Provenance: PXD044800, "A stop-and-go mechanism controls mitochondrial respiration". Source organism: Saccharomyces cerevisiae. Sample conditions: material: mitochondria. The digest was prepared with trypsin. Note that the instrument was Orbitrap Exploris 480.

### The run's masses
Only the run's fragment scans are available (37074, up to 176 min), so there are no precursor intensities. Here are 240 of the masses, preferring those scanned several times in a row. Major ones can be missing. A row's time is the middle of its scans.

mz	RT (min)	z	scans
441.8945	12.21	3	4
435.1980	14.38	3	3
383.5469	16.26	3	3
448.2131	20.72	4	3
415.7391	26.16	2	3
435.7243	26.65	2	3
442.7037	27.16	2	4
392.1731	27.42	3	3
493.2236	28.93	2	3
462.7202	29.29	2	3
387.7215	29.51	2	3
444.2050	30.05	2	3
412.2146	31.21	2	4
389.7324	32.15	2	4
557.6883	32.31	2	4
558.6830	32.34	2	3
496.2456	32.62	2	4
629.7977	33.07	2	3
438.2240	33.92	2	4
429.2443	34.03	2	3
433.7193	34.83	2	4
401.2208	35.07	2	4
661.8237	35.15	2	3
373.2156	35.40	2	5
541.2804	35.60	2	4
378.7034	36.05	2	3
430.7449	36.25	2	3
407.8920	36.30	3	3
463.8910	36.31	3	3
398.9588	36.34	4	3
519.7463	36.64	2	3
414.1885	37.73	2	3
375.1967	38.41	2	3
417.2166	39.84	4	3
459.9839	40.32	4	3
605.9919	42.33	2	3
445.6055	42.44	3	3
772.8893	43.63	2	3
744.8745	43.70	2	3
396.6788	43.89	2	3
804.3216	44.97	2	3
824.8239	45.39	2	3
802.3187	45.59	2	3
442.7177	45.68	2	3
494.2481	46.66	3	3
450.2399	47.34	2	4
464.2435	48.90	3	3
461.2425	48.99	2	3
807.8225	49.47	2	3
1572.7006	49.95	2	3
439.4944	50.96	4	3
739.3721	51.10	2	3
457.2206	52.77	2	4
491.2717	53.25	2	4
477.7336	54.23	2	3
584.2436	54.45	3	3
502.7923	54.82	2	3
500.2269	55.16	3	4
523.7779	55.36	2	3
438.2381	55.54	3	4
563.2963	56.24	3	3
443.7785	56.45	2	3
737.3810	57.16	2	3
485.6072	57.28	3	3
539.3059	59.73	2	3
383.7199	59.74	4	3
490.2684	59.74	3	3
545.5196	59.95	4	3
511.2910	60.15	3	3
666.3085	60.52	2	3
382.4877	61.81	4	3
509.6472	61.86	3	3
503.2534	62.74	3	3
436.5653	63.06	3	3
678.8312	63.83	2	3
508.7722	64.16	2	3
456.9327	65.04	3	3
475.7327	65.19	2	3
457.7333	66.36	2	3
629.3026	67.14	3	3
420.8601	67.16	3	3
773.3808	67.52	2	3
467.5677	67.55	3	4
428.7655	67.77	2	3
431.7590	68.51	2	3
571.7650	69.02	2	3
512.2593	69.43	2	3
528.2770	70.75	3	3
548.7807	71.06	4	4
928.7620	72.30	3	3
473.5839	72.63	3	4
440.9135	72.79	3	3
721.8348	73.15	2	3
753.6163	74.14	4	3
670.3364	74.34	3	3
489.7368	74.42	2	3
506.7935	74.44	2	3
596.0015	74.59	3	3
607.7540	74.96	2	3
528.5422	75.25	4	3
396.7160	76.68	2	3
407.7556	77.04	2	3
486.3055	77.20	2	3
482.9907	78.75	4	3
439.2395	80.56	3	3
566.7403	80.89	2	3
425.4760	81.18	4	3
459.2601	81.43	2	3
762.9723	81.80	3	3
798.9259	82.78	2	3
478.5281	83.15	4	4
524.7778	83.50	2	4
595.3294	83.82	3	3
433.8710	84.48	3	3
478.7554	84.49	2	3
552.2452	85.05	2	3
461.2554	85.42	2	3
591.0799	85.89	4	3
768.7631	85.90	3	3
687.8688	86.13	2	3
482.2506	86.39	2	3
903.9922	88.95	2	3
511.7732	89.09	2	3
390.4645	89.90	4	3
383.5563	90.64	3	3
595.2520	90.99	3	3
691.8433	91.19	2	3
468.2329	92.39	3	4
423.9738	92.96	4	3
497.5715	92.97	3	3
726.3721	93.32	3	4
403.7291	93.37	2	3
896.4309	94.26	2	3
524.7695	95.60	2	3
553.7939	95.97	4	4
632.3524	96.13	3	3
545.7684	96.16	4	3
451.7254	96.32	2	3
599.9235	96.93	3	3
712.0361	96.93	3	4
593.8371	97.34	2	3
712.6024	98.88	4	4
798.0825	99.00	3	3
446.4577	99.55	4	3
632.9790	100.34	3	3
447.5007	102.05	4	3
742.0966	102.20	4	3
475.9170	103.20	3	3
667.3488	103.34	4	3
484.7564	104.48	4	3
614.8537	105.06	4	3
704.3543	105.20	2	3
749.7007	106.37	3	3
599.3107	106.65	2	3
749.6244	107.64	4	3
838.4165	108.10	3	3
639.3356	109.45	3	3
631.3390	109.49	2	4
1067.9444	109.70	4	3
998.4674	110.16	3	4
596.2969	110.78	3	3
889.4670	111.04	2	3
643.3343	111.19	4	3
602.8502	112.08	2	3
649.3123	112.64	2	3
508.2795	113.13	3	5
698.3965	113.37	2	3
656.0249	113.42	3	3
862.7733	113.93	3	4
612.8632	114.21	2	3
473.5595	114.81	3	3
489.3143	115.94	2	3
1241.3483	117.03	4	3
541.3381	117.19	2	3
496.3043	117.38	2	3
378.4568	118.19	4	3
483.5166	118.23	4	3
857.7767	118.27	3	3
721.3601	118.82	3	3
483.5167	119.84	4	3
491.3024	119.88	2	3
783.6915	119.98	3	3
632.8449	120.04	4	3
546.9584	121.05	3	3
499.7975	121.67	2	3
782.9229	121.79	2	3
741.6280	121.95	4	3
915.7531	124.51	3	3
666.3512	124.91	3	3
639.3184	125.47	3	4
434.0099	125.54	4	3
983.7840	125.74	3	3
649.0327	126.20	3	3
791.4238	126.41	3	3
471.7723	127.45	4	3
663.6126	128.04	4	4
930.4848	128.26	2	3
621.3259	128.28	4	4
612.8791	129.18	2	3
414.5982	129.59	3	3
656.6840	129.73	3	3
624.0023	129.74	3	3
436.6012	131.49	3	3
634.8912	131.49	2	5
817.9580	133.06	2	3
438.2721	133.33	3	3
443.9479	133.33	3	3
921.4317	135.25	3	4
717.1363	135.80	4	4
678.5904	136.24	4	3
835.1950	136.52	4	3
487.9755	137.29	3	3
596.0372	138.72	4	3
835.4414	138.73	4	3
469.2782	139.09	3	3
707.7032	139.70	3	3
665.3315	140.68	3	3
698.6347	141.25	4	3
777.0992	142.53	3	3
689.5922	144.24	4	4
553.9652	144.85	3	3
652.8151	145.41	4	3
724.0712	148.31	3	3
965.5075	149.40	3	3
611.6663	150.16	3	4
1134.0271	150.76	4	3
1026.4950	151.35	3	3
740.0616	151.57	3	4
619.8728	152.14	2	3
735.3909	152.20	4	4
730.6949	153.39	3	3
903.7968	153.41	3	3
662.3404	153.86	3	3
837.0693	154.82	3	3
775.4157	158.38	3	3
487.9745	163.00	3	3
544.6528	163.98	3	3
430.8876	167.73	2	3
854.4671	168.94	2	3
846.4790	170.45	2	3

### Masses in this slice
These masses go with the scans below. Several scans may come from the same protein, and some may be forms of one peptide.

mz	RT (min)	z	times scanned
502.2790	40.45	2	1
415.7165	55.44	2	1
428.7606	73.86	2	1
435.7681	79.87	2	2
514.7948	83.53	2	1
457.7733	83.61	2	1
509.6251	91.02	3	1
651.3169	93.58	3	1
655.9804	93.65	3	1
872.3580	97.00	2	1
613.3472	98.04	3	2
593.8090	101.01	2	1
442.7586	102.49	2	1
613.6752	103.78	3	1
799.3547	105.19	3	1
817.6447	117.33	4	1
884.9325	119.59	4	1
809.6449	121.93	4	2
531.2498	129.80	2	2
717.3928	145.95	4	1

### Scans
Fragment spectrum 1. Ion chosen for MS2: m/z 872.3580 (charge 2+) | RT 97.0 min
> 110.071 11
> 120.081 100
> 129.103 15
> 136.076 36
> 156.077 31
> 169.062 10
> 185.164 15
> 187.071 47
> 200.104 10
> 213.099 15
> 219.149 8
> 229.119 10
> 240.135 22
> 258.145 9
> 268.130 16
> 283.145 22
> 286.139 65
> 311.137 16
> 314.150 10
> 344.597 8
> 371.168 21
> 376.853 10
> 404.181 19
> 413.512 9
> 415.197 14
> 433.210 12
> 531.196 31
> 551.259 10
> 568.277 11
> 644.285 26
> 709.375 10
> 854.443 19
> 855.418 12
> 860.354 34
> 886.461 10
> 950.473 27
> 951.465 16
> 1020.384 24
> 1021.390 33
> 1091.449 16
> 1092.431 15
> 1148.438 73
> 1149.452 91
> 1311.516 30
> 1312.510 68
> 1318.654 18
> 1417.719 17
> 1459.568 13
Peak labels: 110.071 = H immonium, 120.081 = F immonium, 136.076 = Y immonium, 156.077 = y(1), 169.062 = b(2)-H2O, 187.071 = b(2), 213.099 = y(2), 258.145 = a(3), 268.130 = b(3)-H2O, 283.145 = int(FY-CO), 286.139 = b(3), 311.137 = int(FY), 314.150 = y(3), 371.168 = y(4), 415.197 = b(4)-H2O, 433.210 = b(4), 531.196 = y(5), 644.285 = y(6), 860.354 = y(8), 1020.384 = y(9), 1148.438 = y(11), 1311.516 = y(12)
Peptide: EGVFYGAC(cam)SELC(cam)GTGH
Conf.: near certain, 99%
Lower-ranked matches: none in contention
From: Cytochrome c oxidase subunit 2 (COX2, P00410)

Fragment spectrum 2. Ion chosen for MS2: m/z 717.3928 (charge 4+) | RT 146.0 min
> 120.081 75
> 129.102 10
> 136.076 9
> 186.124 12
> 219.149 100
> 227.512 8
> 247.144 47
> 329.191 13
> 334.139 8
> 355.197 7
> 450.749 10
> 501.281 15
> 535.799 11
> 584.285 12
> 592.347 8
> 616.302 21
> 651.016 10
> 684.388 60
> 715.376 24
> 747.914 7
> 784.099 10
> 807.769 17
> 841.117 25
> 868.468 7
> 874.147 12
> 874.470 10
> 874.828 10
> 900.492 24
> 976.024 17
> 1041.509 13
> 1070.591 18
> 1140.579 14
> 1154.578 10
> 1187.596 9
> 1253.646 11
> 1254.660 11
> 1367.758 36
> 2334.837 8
Peak labels: 120.081 = F immonium, 219.149 = a(2), 247.144 = b(2), 329.191 = y(3), 334.139 = int(DFA), 355.197 = int(PSLG), 450.749 = y(8)²⁺, 501.281 = y(5), 535.799 = y(10)²⁺, 592.347 = y(11)²⁺, 616.302 = y(6), 651.016 = y(18)³⁺, 684.388 = y(13)²⁺, 715.376 = y(7), 841.117 = y(24)³⁺, 874.147 = y(25)³⁺, 900.492 = y(8), 976.024 = y(18)²⁺, 1070.591 = y(10), 1367.758 = y(13)
Peptide: FVVTAADVIHDFAIPSLGIK(cam)VDATPGR
Conf.: toss-up, 40%
Lower-ranked matches: none in contention
From: Cytochrome c oxidase subunit 2 (COX2, P00410), if the peptide is right

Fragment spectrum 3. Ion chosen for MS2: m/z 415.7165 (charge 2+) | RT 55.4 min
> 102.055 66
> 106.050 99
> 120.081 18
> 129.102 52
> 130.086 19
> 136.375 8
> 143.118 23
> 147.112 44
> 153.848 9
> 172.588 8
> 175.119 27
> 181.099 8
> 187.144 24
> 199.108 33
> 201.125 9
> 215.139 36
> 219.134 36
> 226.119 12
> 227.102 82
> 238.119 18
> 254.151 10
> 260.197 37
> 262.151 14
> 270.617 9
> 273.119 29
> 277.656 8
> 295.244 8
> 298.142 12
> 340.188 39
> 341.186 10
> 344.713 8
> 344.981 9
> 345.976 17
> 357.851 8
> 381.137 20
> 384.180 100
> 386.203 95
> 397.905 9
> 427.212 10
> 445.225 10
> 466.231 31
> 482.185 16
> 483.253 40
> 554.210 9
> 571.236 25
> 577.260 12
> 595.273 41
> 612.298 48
Peak labels: 102.055 = E immonium, 106.050 = y(1), 187.144 = a(2), 201.125 = y(2)-H2O, 215.139 = b(2), 219.134 = y(2), 254.151 = b(3)-H2O, 273.119 = int(TGN), 340.188 = int(PEL), 386.203 = b(4), 427.212 = y(4)-H2O, 445.225 = y(4), 466.231 = b(5)-NH3, 483.253 = b(5), 595.273 = b(6)-NH3, 612.298 = b(6)
Peptide: LTGNPELS
Conf.: very likely, 95%
Lower-ranked matches: none in contention
From: UPF0495 protein YPR010C-A (YPR010C-A, A5Z2X5)

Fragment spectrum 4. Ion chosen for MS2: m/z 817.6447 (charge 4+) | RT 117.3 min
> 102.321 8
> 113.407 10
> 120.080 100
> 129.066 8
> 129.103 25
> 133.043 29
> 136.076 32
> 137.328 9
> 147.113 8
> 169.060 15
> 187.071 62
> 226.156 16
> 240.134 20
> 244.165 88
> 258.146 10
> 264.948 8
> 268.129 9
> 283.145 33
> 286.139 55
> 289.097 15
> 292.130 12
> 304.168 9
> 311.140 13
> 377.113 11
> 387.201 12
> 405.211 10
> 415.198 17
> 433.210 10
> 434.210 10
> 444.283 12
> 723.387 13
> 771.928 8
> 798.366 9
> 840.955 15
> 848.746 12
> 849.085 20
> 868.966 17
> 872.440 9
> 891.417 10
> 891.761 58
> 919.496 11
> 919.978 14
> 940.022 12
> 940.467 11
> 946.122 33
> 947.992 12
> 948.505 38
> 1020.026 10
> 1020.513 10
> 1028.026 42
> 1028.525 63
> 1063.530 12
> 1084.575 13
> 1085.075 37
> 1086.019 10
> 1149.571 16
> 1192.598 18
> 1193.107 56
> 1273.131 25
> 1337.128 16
Peak labels: 120.080 = F immonium, 129.066 = int(GA), 129.103 = y(1)-H2O, 133.043 = C(cam) immonium, 136.076 = Y immonium, 147.113 = y(1), 169.060 = b(2)-H2O, 187.071 = b(2), 226.156 = y(2)-H2O, 244.165 = y(2), 258.146 = a(3), 268.129 = b(3)-H2O, 283.145 = int(FY-CO), 286.139 = b(3), 289.097 = int(GAC(cam)), 292.130 = int(YGA), 304.168 = int(GVF), 311.140 = int(FY), 377.113 = int(C(cam)SE), 405.211 = a(4), 415.198 = b(4)-H2O, 433.210 = b(4), 444.283 = y(4), 723.387 = y(20)³⁺, 771.928 = y(14)²⁺, 848.746 = y(23)³⁺, 849.085 = y(23)³⁺+i, 868.966 = y(16)²⁺, 872.440 = y(24)³⁺, 891.417 = y(25)³⁺, 919.496 = y(17)²⁺, 947.992 = y(18)²⁺, 1028.026 = y(19)²⁺, 1028.525 = y(19)²⁺+i, 1084.575 = y(20)²⁺, 1192.598 = y(22)²⁺
Peptide: EGVFYGAC(cam)SELC(cam)GTGHANM(ox)P(ox)IKIEAVSLPK
Conf.: toss-up, 45%
Lower-ranked matches: EGVFYGAC(cam)SELC(cam)GTGH(ox)ANM(ox)PIKIEAVSLPK, long shot, 20%
From: Cytochrome c oxidase subunit 2 (COX2, P00410), if the peptide is right

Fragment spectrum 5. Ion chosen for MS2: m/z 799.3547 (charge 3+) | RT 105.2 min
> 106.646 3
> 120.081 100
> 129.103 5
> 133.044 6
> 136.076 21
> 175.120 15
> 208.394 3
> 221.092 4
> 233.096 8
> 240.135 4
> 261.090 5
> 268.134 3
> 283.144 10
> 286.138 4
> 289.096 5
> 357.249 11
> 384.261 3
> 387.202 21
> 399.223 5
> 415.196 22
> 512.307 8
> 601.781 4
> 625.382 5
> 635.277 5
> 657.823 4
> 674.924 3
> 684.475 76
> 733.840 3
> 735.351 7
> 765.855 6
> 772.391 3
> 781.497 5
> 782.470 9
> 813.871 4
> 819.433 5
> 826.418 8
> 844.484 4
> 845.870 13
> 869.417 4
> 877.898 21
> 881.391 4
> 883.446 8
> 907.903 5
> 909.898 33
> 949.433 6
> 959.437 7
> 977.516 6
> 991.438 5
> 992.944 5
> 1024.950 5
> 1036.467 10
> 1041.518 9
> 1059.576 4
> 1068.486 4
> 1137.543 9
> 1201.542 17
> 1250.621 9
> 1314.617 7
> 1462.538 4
Peak labels: 120.081 = F immonium, 129.103 = y(1)-H2O, 133.044 = C(cam) immonium, 136.076 = Y immonium, 221.092 = int(YG), 240.135 = a(3), 268.134 = b(3), 289.096 = int(GAC(cam)), 357.249 = y(3), 387.202 = a(4), 415.196 = b(4), 635.277 = b(6), 657.823 = y(12)²⁺, 765.855 = y(14)²⁺, 813.871 = y(15)-CH4SO²⁺, 826.418 = y(7), 845.870 = y(15)²⁺, 877.898 = y(17)-CH4SO²⁺, 881.391 = y(16)²⁺, 883.446 = y(8), 909.898 = y(17)²⁺, 959.437 = y(18)-CH4SO²⁺, 977.516 = y(10)-CH4SO, 991.438 = y(18)²⁺, 1041.518 = y(10), 1137.543 = y(11)-CH4SO, 1201.542 = y(11), 1314.617 = y(12)
Peptide: (pyro)-EGVFYGAC(cam)SELC(cam)GTGHANM(ox)PIK
Conf.: likely, 65%
Lower-ranked matches: none in contention
From: Cytochrome c oxidase subunit 2 (COX2, P00410), if the peptide is right

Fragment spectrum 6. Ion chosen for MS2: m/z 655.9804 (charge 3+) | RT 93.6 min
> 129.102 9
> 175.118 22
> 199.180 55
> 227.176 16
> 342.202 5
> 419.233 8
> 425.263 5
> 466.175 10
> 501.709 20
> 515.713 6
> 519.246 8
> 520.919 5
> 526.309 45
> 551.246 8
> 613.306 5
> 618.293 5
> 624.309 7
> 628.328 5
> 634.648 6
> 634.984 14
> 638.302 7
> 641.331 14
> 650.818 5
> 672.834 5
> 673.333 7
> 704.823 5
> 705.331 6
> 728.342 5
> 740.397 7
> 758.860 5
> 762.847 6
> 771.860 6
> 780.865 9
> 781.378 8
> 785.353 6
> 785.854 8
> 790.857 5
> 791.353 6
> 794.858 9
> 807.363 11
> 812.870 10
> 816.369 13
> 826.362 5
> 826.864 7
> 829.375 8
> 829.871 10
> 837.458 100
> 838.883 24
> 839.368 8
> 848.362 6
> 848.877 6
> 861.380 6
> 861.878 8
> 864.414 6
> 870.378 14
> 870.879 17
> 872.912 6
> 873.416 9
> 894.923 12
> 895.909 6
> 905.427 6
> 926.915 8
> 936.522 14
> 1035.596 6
Peak labels: 175.118 = y(1), 199.180 = a(2), 227.176 = b(2), 342.202 = b(3), 419.233 = y(7)²⁺, 425.263 = y(3), 526.309 = y(4), 624.309 = y(5)-NH3, 634.648 = precursor-CH4SO³⁺, 641.331 = y(5), 740.397 = y(6), 780.865 = y(14)-CH4SO²⁺, 812.870 = y(14)²⁺, 837.458 = y(7), 861.380 = y(15)-H2O²⁺, 861.878 = y(15)-NH3²⁺, 870.378 = y(15)²⁺, 870.879 = y(15)²⁺+i, 894.923 = y(16)-CH4SO²⁺, 926.915 = y(16)²⁺, 936.522 = y(8), 1035.596 = y(9)
Peptide: LLDTDTSM(ox)VVPVDTHIR with a calcium ion in place of two protons (+37.947 Da) (unlocalised)
Conf.: very likely, 90%
Lower-ranked matches: none in contention
From: Cytochrome c oxidase subunit 2 (COX2, P00410)

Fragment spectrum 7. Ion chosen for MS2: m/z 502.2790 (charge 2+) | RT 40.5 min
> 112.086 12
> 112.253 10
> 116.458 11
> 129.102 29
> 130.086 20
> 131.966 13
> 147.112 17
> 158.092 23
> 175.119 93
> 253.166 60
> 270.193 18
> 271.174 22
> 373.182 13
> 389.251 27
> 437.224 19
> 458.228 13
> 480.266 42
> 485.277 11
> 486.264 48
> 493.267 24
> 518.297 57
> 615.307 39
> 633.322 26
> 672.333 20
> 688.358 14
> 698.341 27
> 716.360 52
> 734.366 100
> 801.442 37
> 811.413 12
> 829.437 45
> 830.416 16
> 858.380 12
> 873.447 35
Peak labels: 112.086 = R-NH3 immonium, 158.092 = y(1)-NH3, 175.119 = y(1), 253.166 = b(2)-NH3, 270.193 = b(2), 271.174 = y(2)-NH3, 373.182 = int(RTD), 389.251 = y(3), 437.224 = y(7)-NH3²⁺, 486.264 = b(4), 493.267 = precursor-H2O²⁺, 518.297 = y(4), 615.307 = b(5), 633.322 = y(5), 688.358 = a(6), 698.341 = b(6)-H2O, 716.360 = b(6), 734.366 = y(6), 801.442 = a(7), 829.437 = b(7), 873.447 = y(7)-NH3
Peptide: LRTDETLR
Conf.: near certain, 99%
Lower-ranked matches: none in contention
From: UPF0495 protein YPR010C-A (YPR010C-A, A5Z2X5)

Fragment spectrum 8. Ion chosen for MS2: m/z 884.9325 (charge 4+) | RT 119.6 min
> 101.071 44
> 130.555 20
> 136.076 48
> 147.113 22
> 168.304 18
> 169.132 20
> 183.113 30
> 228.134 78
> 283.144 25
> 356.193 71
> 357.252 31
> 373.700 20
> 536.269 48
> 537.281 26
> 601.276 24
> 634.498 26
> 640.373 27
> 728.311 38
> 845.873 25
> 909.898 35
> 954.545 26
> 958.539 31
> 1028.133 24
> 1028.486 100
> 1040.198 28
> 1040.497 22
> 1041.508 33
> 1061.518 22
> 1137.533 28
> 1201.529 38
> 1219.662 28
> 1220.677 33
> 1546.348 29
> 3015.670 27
Peak labels: 101.071 = Q immonium, 136.076 = Y immonium, 147.113 = y(1), 228.134 = b(2), 356.193 = b(3), 357.252 = y(3), 601.276 = y(11)²⁺, 845.873 = y(15)²⁺, 909.898 = y(17)²⁺, 1041.508 = y(10)
Peptide: LNQVSALIQREGVFYGAC(cam)SELC(cam)GTGHANM(ox)PIK
Conf.: very likely, 90%
Lower-ranked matches: none in contention
From: Cytochrome c oxidase subunit 2 (COX2, P00410)

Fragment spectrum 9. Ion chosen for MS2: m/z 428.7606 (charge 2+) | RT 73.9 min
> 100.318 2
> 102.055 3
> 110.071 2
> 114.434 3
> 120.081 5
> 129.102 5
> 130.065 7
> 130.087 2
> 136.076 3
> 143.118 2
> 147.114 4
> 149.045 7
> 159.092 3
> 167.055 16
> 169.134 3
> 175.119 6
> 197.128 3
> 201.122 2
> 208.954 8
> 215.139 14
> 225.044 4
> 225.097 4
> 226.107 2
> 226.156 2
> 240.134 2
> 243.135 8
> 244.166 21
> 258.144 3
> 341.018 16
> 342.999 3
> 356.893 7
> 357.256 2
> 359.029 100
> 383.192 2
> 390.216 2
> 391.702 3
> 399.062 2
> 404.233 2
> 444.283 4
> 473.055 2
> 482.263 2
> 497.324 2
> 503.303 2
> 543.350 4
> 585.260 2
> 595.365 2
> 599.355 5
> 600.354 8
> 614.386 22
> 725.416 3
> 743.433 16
Peak labels: 102.055 = E immonium, 129.102 = y(1)-H2O, 130.087 = y(1)-NH3, 147.114 = y(1), 215.139 = a(2), 226.156 = y(2)-H2O, 240.134 = int(AVS-H2O), 243.135 = b(2), 244.166 = y(2), 258.144 = int(AVS), 357.256 = y(3), 444.283 = y(4), 482.263 = b(5)-H2O, 543.350 = y(5), 614.386 = y(6), 725.416 = y(7)-H2O, 743.433 = y(7)
Peptide: IEAVSLPK
Conf.: near certain, 99%
Lower-ranked matches: none in contention
From: Cytochrome c oxidase subunit 2 (COX2, P00410)

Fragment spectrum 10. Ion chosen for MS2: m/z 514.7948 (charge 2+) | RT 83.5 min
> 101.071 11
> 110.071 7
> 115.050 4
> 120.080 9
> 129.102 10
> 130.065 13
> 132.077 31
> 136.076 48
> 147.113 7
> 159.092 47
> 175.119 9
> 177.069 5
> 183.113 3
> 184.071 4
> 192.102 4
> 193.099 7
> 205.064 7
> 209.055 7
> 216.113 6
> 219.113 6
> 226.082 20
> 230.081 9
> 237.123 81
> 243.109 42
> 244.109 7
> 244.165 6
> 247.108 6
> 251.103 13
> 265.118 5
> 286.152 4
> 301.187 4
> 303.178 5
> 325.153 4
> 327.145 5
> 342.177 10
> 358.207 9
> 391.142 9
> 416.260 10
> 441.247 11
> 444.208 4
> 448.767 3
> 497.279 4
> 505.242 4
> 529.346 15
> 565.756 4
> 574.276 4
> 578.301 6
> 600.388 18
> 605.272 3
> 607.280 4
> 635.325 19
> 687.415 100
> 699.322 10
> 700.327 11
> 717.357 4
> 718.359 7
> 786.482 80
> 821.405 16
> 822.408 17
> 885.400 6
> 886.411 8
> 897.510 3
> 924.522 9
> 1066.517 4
Peak labels: 101.071 = Q immonium, 175.119 = y(1), 226.082 = b(2)-NH3, 243.109 = b(2), 286.152 = y(2)-NH3, 303.178 = y(2), 325.153 = b(3)-NH3, 342.177 = b(3), 416.260 = y(3), 448.767 = y(8)-H2O²⁺, 529.346 = y(4), 600.388 = y(5), 687.415 = y(6), 786.482 = y(7), 897.510 = y(8)-NH3
Peptide: NQVSALIQR
Conf.: near certain, 99%
Lower-ranked matches: none in contention
From: Cytochrome c oxidase subunit 2 (COX2, P00410)

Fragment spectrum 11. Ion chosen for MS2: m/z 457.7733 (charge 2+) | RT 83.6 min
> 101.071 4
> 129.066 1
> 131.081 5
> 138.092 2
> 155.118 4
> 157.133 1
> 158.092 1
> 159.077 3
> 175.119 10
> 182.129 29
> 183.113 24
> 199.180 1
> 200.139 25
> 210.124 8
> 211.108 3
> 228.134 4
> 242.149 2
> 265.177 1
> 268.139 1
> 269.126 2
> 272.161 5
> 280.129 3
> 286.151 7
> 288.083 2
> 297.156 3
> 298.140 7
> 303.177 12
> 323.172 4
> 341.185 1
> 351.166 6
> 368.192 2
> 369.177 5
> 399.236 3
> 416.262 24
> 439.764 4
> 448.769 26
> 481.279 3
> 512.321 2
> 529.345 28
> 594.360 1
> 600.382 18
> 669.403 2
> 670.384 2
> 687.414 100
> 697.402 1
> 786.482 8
Compared with scan 10, this peptide measures about 114.04 Da lighter. Shared peaks include scan 10's y(1), y(2), y(3), y(4), y(5), y(6) and y(7). Shifted by that mass: scan 10's b(3) to 228.134 (b(2) here).
Peak labels: 101.071 = a(1), 131.081 = int(SA-CO), 158.092 = y(1)-NH3, 159.077 = int(SA), 175.119 = y(1), 200.139 = a(2), 210.124 = b(2)-H2O, 211.108 = b(2)-NH3, 228.134 = b(2), 242.149 = int(IQ), 265.177 = y(4)²⁺, 272.161 = int(SAL), 286.151 = y(2)-NH3, 297.156 = b(3)-H2O, 298.140 = b(3)-NH3, 303.177 = y(2), 368.192 = b(4)-H2O, 369.177 = b(4)-NH3, 399.236 = y(3)-NH3, 416.262 = y(3), 448.769 = precursor-H2O²⁺, 481.279 = b(5)-H2O, 512.321 = y(4)-NH3, 529.345 = y(4), 594.360 = b(6)-H2O, 600.382 = y(5), 669.403 = y(6)-H2O, 670.384 = y(6)-NH3, 687.414 = y(6), 786.482 = y(7)
Peptide: QVSALIQR
Conf.: near certain, 99%
Lower-ranked matches: none in contention
From: Cytochrome c oxidase subunit 2 (COX2, P00410)

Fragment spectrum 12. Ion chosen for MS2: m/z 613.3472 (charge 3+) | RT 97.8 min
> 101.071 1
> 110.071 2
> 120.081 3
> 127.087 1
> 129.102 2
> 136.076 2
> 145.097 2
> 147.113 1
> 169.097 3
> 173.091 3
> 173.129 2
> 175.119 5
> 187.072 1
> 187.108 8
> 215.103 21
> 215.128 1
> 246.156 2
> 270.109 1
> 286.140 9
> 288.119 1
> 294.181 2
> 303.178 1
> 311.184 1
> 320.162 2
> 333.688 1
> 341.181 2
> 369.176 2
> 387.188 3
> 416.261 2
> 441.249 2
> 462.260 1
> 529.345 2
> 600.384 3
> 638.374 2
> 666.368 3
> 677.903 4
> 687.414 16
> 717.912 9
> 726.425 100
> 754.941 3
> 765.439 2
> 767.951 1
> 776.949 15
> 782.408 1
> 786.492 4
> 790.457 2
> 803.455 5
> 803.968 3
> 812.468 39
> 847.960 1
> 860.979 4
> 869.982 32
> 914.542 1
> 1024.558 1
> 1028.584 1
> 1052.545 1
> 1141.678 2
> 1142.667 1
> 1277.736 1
Compared with scan 10, the neutral mass is about 809.44 Da heavier. The peaks in common include scan 10's y(1), y(2), y(3), y(4), y(5) and y(6). Shifted by that mass: that scan's b(2) to 1052.545 (b(10) here).
Peak labels: 101.071 = Q immonium, 145.097 = int(AT-CO), 173.091 = int(AT), 175.119 = y(1), 187.072 = int(DA), 187.108 = a(2), 215.103 = b(2), 270.109 = int(DAT-H2O), 286.140 = b(3), 288.119 = int(DAT), 303.178 = y(2), 311.184 = int(PGR), 369.176 = b(4)-H2O, 387.188 = b(4), 416.261 = y(3), 529.345 = y(4), 600.384 = y(5), 666.368 = int(PGRLNQ), 677.903 = y(12)²⁺, 687.414 = y(6), 717.912 = y(13)-NH3²⁺, 726.425 = y(13)²⁺, 767.951 = y(14)-H2O²⁺, 776.949 = y(14)²⁺, 812.468 = y(15)²⁺, 860.979 = y(16)-H2O²⁺, 869.982 = y(16)²⁺, 914.542 = y(8), 1024.558 = a(10), 1028.584 = y(9), 1052.545 = b(10), 1141.678 = y(10)
Peptide: VDATPGRLNQVSALIQR
Conf.: near certain, 99%
Lower-ranked matches: none in contention
From: Cytochrome c oxidase subunit 2 (COX2, P00410)

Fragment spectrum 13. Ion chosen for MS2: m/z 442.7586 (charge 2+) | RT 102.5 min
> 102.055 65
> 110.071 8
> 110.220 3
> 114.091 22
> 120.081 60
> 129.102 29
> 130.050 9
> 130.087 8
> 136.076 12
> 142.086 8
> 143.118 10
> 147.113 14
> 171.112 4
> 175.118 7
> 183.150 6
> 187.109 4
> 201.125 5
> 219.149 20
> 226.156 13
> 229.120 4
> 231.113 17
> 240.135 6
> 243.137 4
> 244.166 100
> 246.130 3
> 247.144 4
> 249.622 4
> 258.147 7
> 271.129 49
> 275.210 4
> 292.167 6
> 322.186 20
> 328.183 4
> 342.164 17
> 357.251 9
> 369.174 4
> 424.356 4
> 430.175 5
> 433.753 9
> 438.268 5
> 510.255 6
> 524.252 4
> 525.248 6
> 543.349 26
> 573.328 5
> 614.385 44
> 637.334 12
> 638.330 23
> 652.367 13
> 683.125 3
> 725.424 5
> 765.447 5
Relative to scan 9, this peptide measures about 28.00 Da heavier. The peaks in common include scan 9's y(1), y(2), y(3), y(5) and y(6). Shifted by that mass: scan 9's b(2) to 271.129.
Peak labels: 102.055 = E immonium, 114.091 = a(1), 129.102 = y(1)-H2O, 130.087 = y(1)-NH3, 142.086 = b(1), 143.118 = int(AV-CO), 147.113 = y(1), 171.112 = int(AV), 187.109 = int(VS), 201.125 = int(SL), 226.156 = y(2)-H2O, 243.137 = a(2), 244.166 = y(2), 271.129 = b(2), 342.164 = b(3), 357.251 = y(3), 433.753 = precursor-H2O²⁺, 510.255 = b(5)-H2O, 543.349 = y(5), 614.385 = y(6), 725.424 = y(7)-H2O
Peptide: (fo)-IEAVSLPK
Conf.: very likely, 85%
Lower-ranked matches: none in contention
From: Cytochrome c oxidase subunit 2 (COX2, P00410)

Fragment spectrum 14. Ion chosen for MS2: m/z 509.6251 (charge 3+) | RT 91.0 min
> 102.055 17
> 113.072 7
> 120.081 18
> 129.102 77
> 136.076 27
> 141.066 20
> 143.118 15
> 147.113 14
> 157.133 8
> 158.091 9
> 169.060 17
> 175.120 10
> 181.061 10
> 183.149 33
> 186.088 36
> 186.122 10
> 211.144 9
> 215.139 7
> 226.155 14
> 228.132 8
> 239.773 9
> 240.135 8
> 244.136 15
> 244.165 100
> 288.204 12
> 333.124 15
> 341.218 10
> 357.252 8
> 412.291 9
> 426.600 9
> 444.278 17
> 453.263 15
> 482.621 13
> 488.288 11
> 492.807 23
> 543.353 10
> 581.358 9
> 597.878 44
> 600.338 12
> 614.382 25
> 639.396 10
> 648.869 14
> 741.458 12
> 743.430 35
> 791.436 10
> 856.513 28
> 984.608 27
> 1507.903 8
Relative to scan 9, the neutral mass is about 670.35 Da heavier. Shared peaks include scan 9's y(1), y(2), y(3), y(4), y(5), y(6) and y(7).
Peak labels: 102.055 = E immonium, 129.102 = y(1)-H2O, 147.113 = y(1), 158.091 = a(2), 169.060 = b(2)-NH3, 183.149 = int(PI-CO), 186.088 = b(2), 211.144 = int(PI), 226.155 = y(2)-H2O, 244.165 = y(2), 333.124 = b(3), 357.252 = y(3), 444.278 = y(4), 492.807 = y(9)²⁺, 543.353 = y(5), 597.878 = y(11)²⁺, 614.382 = y(6), 743.430 = y(7), 856.513 = y(8), 984.608 = y(9)
Peptide: ANM(ox)PIKIEAVSLPK
Conf.: near certain, 99%
Lower-ranked matches: none in contention
From: Cytochrome c oxidase subunit 2 (COX2, P00410)

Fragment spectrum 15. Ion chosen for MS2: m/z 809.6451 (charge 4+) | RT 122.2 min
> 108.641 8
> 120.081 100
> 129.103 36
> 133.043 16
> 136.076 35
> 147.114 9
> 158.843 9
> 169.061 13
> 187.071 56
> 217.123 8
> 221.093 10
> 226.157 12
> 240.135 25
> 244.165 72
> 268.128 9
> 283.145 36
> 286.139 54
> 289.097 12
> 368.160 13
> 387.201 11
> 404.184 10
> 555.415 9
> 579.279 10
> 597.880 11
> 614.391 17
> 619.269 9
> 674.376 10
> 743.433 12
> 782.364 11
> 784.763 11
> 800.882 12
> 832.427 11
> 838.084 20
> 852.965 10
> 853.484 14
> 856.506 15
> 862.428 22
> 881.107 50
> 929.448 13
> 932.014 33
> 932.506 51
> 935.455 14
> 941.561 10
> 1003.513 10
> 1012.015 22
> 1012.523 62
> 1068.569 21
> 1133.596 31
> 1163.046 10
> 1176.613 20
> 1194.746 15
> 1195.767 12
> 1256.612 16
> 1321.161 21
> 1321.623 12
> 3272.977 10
Relative to scan 9, this peptide measures about 2379.04 Da heavier. Recurring here: that scan's y(1), y(2), y(6) and y(7).
Peak labels: 120.081 = F immonium, 129.103 = y(1)-H2O, 133.043 = C(cam) immonium, 136.076 = Y immonium, 147.114 = y(1), 169.061 = b(2)-H2O, 187.071 = b(2), 221.093 = int(YG), 226.157 = y(2)-H2O, 244.165 = y(2), 268.128 = b(3)-H2O, 286.139 = b(3), 289.097 = int(GAC(cam)), 368.160 = int(FYG), 597.880 = y(11)²⁺, 614.391 = y(6), 743.433 = y(7), 838.084 = y(23)³⁺, 852.965 = y(16)²⁺, 856.506 = y(8), 932.014 = y(18)²⁺, 1003.513 = y(19)-NH3²⁺, 1012.015 = y(19)²⁺, 1068.569 = y(20)²⁺, 1176.613 = y(22)²⁺, 1194.746 = y(11), 1256.612 = y(23)²⁺
Peptide: EGVFYGAC(cam)SELC(cam)GTGHANMPIKIEAVSLPK
Conf.: very likely, 90%
Lower-ranked matches: none in contention
From: Cytochrome c oxidase subunit 2 (COX2, P00410)

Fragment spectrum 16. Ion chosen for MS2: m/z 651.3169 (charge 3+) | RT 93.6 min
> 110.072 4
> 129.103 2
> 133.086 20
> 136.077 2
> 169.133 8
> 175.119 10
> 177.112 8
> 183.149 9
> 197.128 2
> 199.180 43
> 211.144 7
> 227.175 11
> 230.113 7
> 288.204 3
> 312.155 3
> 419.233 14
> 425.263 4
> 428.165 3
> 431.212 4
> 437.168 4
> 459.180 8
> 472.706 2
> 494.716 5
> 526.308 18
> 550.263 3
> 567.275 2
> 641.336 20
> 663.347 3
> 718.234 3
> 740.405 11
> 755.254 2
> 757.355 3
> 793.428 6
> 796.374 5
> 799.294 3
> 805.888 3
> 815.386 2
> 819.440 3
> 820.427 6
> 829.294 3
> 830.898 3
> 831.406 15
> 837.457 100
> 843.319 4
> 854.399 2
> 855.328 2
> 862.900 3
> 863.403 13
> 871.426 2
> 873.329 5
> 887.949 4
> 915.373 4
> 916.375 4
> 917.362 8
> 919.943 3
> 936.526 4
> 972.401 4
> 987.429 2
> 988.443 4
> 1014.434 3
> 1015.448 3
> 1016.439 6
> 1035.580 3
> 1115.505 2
Relative to scan 6, the neutral mass is about 13.99 Da lighter. The peaks in common include scan 6's y(3), y(4), y(5), y(6), y(7), y(7)²⁺, y(8) and y(9). Shifted by that mass, divided by the ion's charge: that scan's y(14)²⁺ to 805.888.
Peak labels: 110.072 = H immonium, 169.133 = int(VP-CO), 175.119 = y(1), 197.128 = int(VP), 199.180 = a(2), 227.175 = b(2), 288.204 = y(2), 312.155 = int(PVD), 419.233 = y(7)²⁺, 425.263 = y(3), 526.308 = y(4), 550.263 = int(PVDTH), 641.336 = y(5), 663.347 = int(PVDTHI), 740.405 = y(6), 805.888 = y(14)²⁺, 819.440 = y(7)-H2O, 820.427 = y(7)-NH3, 837.457 = y(7), 917.362 = b(8), 919.943 = y(16)²⁺, 936.526 = y(8), 1035.580 = y(9), 1115.505 = b(10)
Peptide: LLDTDTSM(ox)VVPVDTHIR, carrying an aluminium ion in place of three protons (+23.958 Da) at an undetermined site
Conf.: very likely, 90%
Lower-ranked matches: none in contention
From: Cytochrome c oxidase subunit 2 (COX2, P00410)

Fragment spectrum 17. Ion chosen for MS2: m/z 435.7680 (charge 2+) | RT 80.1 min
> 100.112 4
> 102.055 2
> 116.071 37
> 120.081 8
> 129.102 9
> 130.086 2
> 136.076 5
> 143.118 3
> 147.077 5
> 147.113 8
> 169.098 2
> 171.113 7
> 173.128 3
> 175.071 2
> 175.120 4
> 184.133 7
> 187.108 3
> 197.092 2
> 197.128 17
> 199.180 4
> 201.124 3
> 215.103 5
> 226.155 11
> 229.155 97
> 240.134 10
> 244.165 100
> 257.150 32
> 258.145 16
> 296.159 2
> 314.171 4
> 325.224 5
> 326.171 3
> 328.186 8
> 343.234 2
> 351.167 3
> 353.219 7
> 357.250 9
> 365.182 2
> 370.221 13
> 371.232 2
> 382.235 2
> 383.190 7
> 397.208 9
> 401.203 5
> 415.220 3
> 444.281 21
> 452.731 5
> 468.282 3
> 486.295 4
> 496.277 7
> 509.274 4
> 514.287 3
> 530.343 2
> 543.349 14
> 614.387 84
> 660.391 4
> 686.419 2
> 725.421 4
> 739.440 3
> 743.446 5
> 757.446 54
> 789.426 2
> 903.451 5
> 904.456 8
Against scan 9, the neutral mass is about 14.01 Da heavier. Recurring here: that scan's y(1), y(2), y(3), y(4), y(5) and y(6). Shifted by that mass: that scan's b(2) to 257.150, y(7) to 757.446.
Peak labels: 129.102 = y(1)-H2O, 130.086 = y(1)-NH3, 143.118 = int(AV-CO), 147.113 = y(1), 169.098 = int(VS-H2O), 171.113 = int(AV), 173.128 = int(SL-CO), 187.108 = int(VS), 197.092 = int(E(me)A-H2O), 201.124 = int(SL), 215.103 = int(E(me)A), 226.155 = y(2)-H2O, 229.155 = a(2), 240.134 = int(AVS-H2O), 244.165 = y(2), 257.150 = b(2), 258.145 = int(AVS), 296.159 = int(E(me)AV-H2O), 314.171 = int(E(me)AV), 328.186 = b(3), 357.250 = y(3), 370.221 = y(7)-H2O²⁺, 371.232 = int(AVSL), 401.203 = int(E(me)AVS), 444.281 = y(4), 486.295 = a(5), 496.277 = b(5)-H2O, 514.287 = b(5), 543.349 = y(5), 614.387 = y(6), 739.440 = y(7)-H2O, 757.446 = y(7)
Peptide: IE(me)AVSLPK
Conf.: very likely, 90%
Lower-ranked matches: none in contention
From: Cytochrome c oxidase subunit 2 (COX2, P00410)

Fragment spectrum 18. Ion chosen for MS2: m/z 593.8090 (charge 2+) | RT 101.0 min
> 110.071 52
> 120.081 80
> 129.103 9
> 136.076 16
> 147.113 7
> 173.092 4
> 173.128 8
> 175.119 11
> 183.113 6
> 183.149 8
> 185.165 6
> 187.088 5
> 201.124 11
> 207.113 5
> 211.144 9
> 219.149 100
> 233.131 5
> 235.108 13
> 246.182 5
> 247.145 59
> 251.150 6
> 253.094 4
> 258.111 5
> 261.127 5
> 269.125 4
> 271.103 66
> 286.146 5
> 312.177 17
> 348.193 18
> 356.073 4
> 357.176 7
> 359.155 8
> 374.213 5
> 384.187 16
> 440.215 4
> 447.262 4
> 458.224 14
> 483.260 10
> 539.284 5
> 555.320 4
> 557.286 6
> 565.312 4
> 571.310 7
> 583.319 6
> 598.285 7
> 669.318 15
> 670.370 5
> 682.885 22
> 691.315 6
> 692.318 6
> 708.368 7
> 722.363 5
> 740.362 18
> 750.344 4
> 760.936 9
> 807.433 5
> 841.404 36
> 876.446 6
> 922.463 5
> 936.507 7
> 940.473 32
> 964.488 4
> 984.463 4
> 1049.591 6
Peak labels: 110.071 = H immonium, 120.081 = F immonium, 173.092 = int(TA), 173.128 = int(VT-CO), 183.113 = int(VT-H2O), 201.124 = int(VT), 219.149 = a(2), 247.145 = b(2), 251.150 = int(IH), 253.094 = y(2)-H2O, 271.103 = y(2), 357.176 = int(AADV), 359.155 = int(TAAD), 384.187 = y(3), 447.262 = b(4), 483.260 = y(4), 598.285 = y(5), 669.318 = y(6), 740.362 = y(7), 841.404 = y(8), 922.463 = y(9)-H2O, 940.473 = y(9)
Peptide: FVVTAADVIHD
Conf.: near certain, 99%
Lower-ranked matches: none in contention
From: Cytochrome c oxidase subunit 2 (COX2, P00410)

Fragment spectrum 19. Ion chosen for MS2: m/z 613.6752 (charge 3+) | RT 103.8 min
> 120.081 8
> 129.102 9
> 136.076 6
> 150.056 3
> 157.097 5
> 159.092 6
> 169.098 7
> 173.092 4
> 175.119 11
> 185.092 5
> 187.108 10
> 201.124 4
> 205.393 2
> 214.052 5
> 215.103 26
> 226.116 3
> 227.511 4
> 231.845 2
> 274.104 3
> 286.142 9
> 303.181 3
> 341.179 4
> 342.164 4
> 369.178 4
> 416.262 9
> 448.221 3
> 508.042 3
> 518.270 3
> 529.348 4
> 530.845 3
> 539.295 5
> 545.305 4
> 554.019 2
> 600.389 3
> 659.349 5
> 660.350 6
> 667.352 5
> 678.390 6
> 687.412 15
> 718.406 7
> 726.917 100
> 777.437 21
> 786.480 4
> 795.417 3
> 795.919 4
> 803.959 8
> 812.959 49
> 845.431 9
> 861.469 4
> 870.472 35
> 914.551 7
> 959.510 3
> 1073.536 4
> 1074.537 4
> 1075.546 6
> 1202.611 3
Against scan 12, the neutral mass is about 0.98 Da heavier. The peaks in common include scan 12's b(3), y(1), y(2), y(3), y(4), y(5), y(6) and y(8). Shifted by that mass, divided by the ion's charge: that scan's y(12)²⁺ to 678.390, y(13)²⁺ to 726.917, y(14)²⁺ to 777.437, y(15)²⁺ to 812.959, y(16)²⁺ to 870.472.
Peak labels: 173.092 = int(AT), 175.119 = y(1), 187.108 = a(2), 215.103 = b(2), 286.142 = b(3), 303.181 = y(2), 369.178 = b(4)-H2O, 416.262 = y(3), 518.270 = b(10)-H2O²⁺, 529.348 = y(4), 539.295 = int(PGRLN(deam)), 600.389 = y(5), 667.352 = int(PGRLN(deam)Q), 678.390 = y(12)²⁺, 687.412 = y(6), 718.406 = y(13)-NH3²⁺, 726.917 = y(13)²⁺, 777.437 = y(14)²⁺, 786.480 = y(7), 803.959 = y(15)-H2O²⁺, 812.959 = y(15)²⁺, 861.469 = y(16)-H2O²⁺, 870.472 = y(16)²⁺, 914.551 = y(8)
Peptide: VDATPGRLN(deam)QVSALIQR
Conf.: likely, 80%
Lower-ranked matches: VDATPGRLNQ(deam)VSALIQR, long shot, 10%
From: Cytochrome c oxidase subunit 2 (COX2, P00410)

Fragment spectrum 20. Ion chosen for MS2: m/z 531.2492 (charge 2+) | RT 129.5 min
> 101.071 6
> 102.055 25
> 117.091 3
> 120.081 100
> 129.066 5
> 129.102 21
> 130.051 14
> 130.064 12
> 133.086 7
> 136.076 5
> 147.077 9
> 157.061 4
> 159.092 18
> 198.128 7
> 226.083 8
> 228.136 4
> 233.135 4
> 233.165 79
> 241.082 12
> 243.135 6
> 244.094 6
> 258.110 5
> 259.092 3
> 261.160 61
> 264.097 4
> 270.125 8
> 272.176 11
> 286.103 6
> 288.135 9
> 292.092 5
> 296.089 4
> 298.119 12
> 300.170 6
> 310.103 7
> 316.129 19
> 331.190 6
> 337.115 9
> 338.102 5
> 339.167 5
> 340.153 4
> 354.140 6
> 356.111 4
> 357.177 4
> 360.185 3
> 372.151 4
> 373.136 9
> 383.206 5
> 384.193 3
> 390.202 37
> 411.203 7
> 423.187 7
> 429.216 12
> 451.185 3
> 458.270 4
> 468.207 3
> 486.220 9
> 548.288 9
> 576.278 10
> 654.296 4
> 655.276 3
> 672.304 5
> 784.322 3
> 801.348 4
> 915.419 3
Peak labels: 101.071 = Q immonium, 102.055 = E immonium, 120.081 = F immonium, 129.066 = y(1)-H2O, 130.051 = y(1)-NH3, 147.077 = y(1), 159.092 = W immonium, 233.165 = a(2), 243.135 = int(LE), 258.110 = y(2)-H2O, 259.092 = y(2)-NH3, 261.160 = b(2), 272.176 = int(WL-CO), 288.135 = int(EW-CO), 298.119 = int(EW-H2O), 300.170 = int(WL), 316.129 = int(EW), 340.153 = int(LN(-nh3)E), 356.111 = y(3)-NH3, 373.136 = y(3), 390.202 = b(3), 411.203 = int(LEW-H2O), 429.216 = int(LEW), 468.207 = y(4)-H2O, 486.220 = y(4), 548.288 = a(4), 576.278 = b(4), 654.296 = y(5)-H2O, 655.276 = y(5)-NH3, 672.304 = y(5), 784.322 = y(6)-NH3, 801.348 = y(6), 915.419 = b(7)
Peptide: FLEWLN(-nh3)EQ
Conf.: likely, 75%
Lower-ranked matches: none in contention
From: Cytochrome c oxidase subunit 2 (COX2, P00410), if the peptide is right

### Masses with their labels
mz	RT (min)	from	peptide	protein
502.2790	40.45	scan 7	LRTDETLR	YPR010C-A
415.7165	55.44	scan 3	LTGNPELS	YPR010C-A
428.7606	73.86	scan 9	IEAVSLPK	COX2
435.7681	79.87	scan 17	IE(me)AVSLPK	COX2
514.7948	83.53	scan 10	NQVSALIQR	COX2
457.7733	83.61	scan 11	QVSALIQR	COX2
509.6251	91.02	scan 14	ANM(ox)PIKIEAVSLPK	COX2
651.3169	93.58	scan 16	LLDTDTSM(ox)VVPVDTHIR plus an aluminium ion in place of three protons (+23.958 Da), site not determined	COX2
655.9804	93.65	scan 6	LLDTDTSM(ox)VVPVDTHIR and a calcium ion in place of two protons (+37.947 Da), position not fixed by the fragments	COX2
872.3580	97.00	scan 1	EGVFYGAC(cam)SELC(cam)GTGH	COX2
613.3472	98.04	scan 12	VDATPGRLNQVSALIQR	COX2
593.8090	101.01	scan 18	FVVTAADVIHD	COX2
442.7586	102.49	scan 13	(fo)-IEAVSLPK	COX2
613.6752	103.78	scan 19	VDATPGRLN(deam)QVSALIQR (site uncertain)	COX2
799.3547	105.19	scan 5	(pyro)-EGVFYGAC(cam)SELC(cam)GTGHANM(ox)PIK (uncertain)	COX2, if the peptide is right
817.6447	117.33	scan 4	EGVFYGAC(cam)SELC(cam)GTGHANM(ox)P(ox)IKIEAVSLPK (only a guess)	COX2, if the peptide is right
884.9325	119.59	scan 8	LNQVSALIQREGVFYGAC(cam)SELC(cam)GTGHANM(ox)PIK	COX2
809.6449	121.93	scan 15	EGVFYGAC(cam)SELC(cam)GTGHANMPIKIEAVSLPK	COX2
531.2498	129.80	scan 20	FLEWLN(-nh3)EQ (uncertain)	COX2, if the peptide is right
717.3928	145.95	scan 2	FVVTAADVIHDFAIPSLGIK(cam)VDATPGR (only a guess)	COX2, if the peptide is right

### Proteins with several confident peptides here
- Scans 1, 6, 8, 9, 10, 11, 12, 13, 14, 15, 16, 17, 18 and 19: 10 peptides of Cytochrome c oxidase subunit 2 (COX2, P00410). These scans cover residues 160-187 and 197-243 of its 251 residues. Scans 2, 4, 5 and 20 may belong here too.
- Scans 3 and 7: 2 peptides of UPF0495 protein YPR010C-A (YPR010C-A, A5Z2X5). These scans cover residues 46-61 of its 72 residues.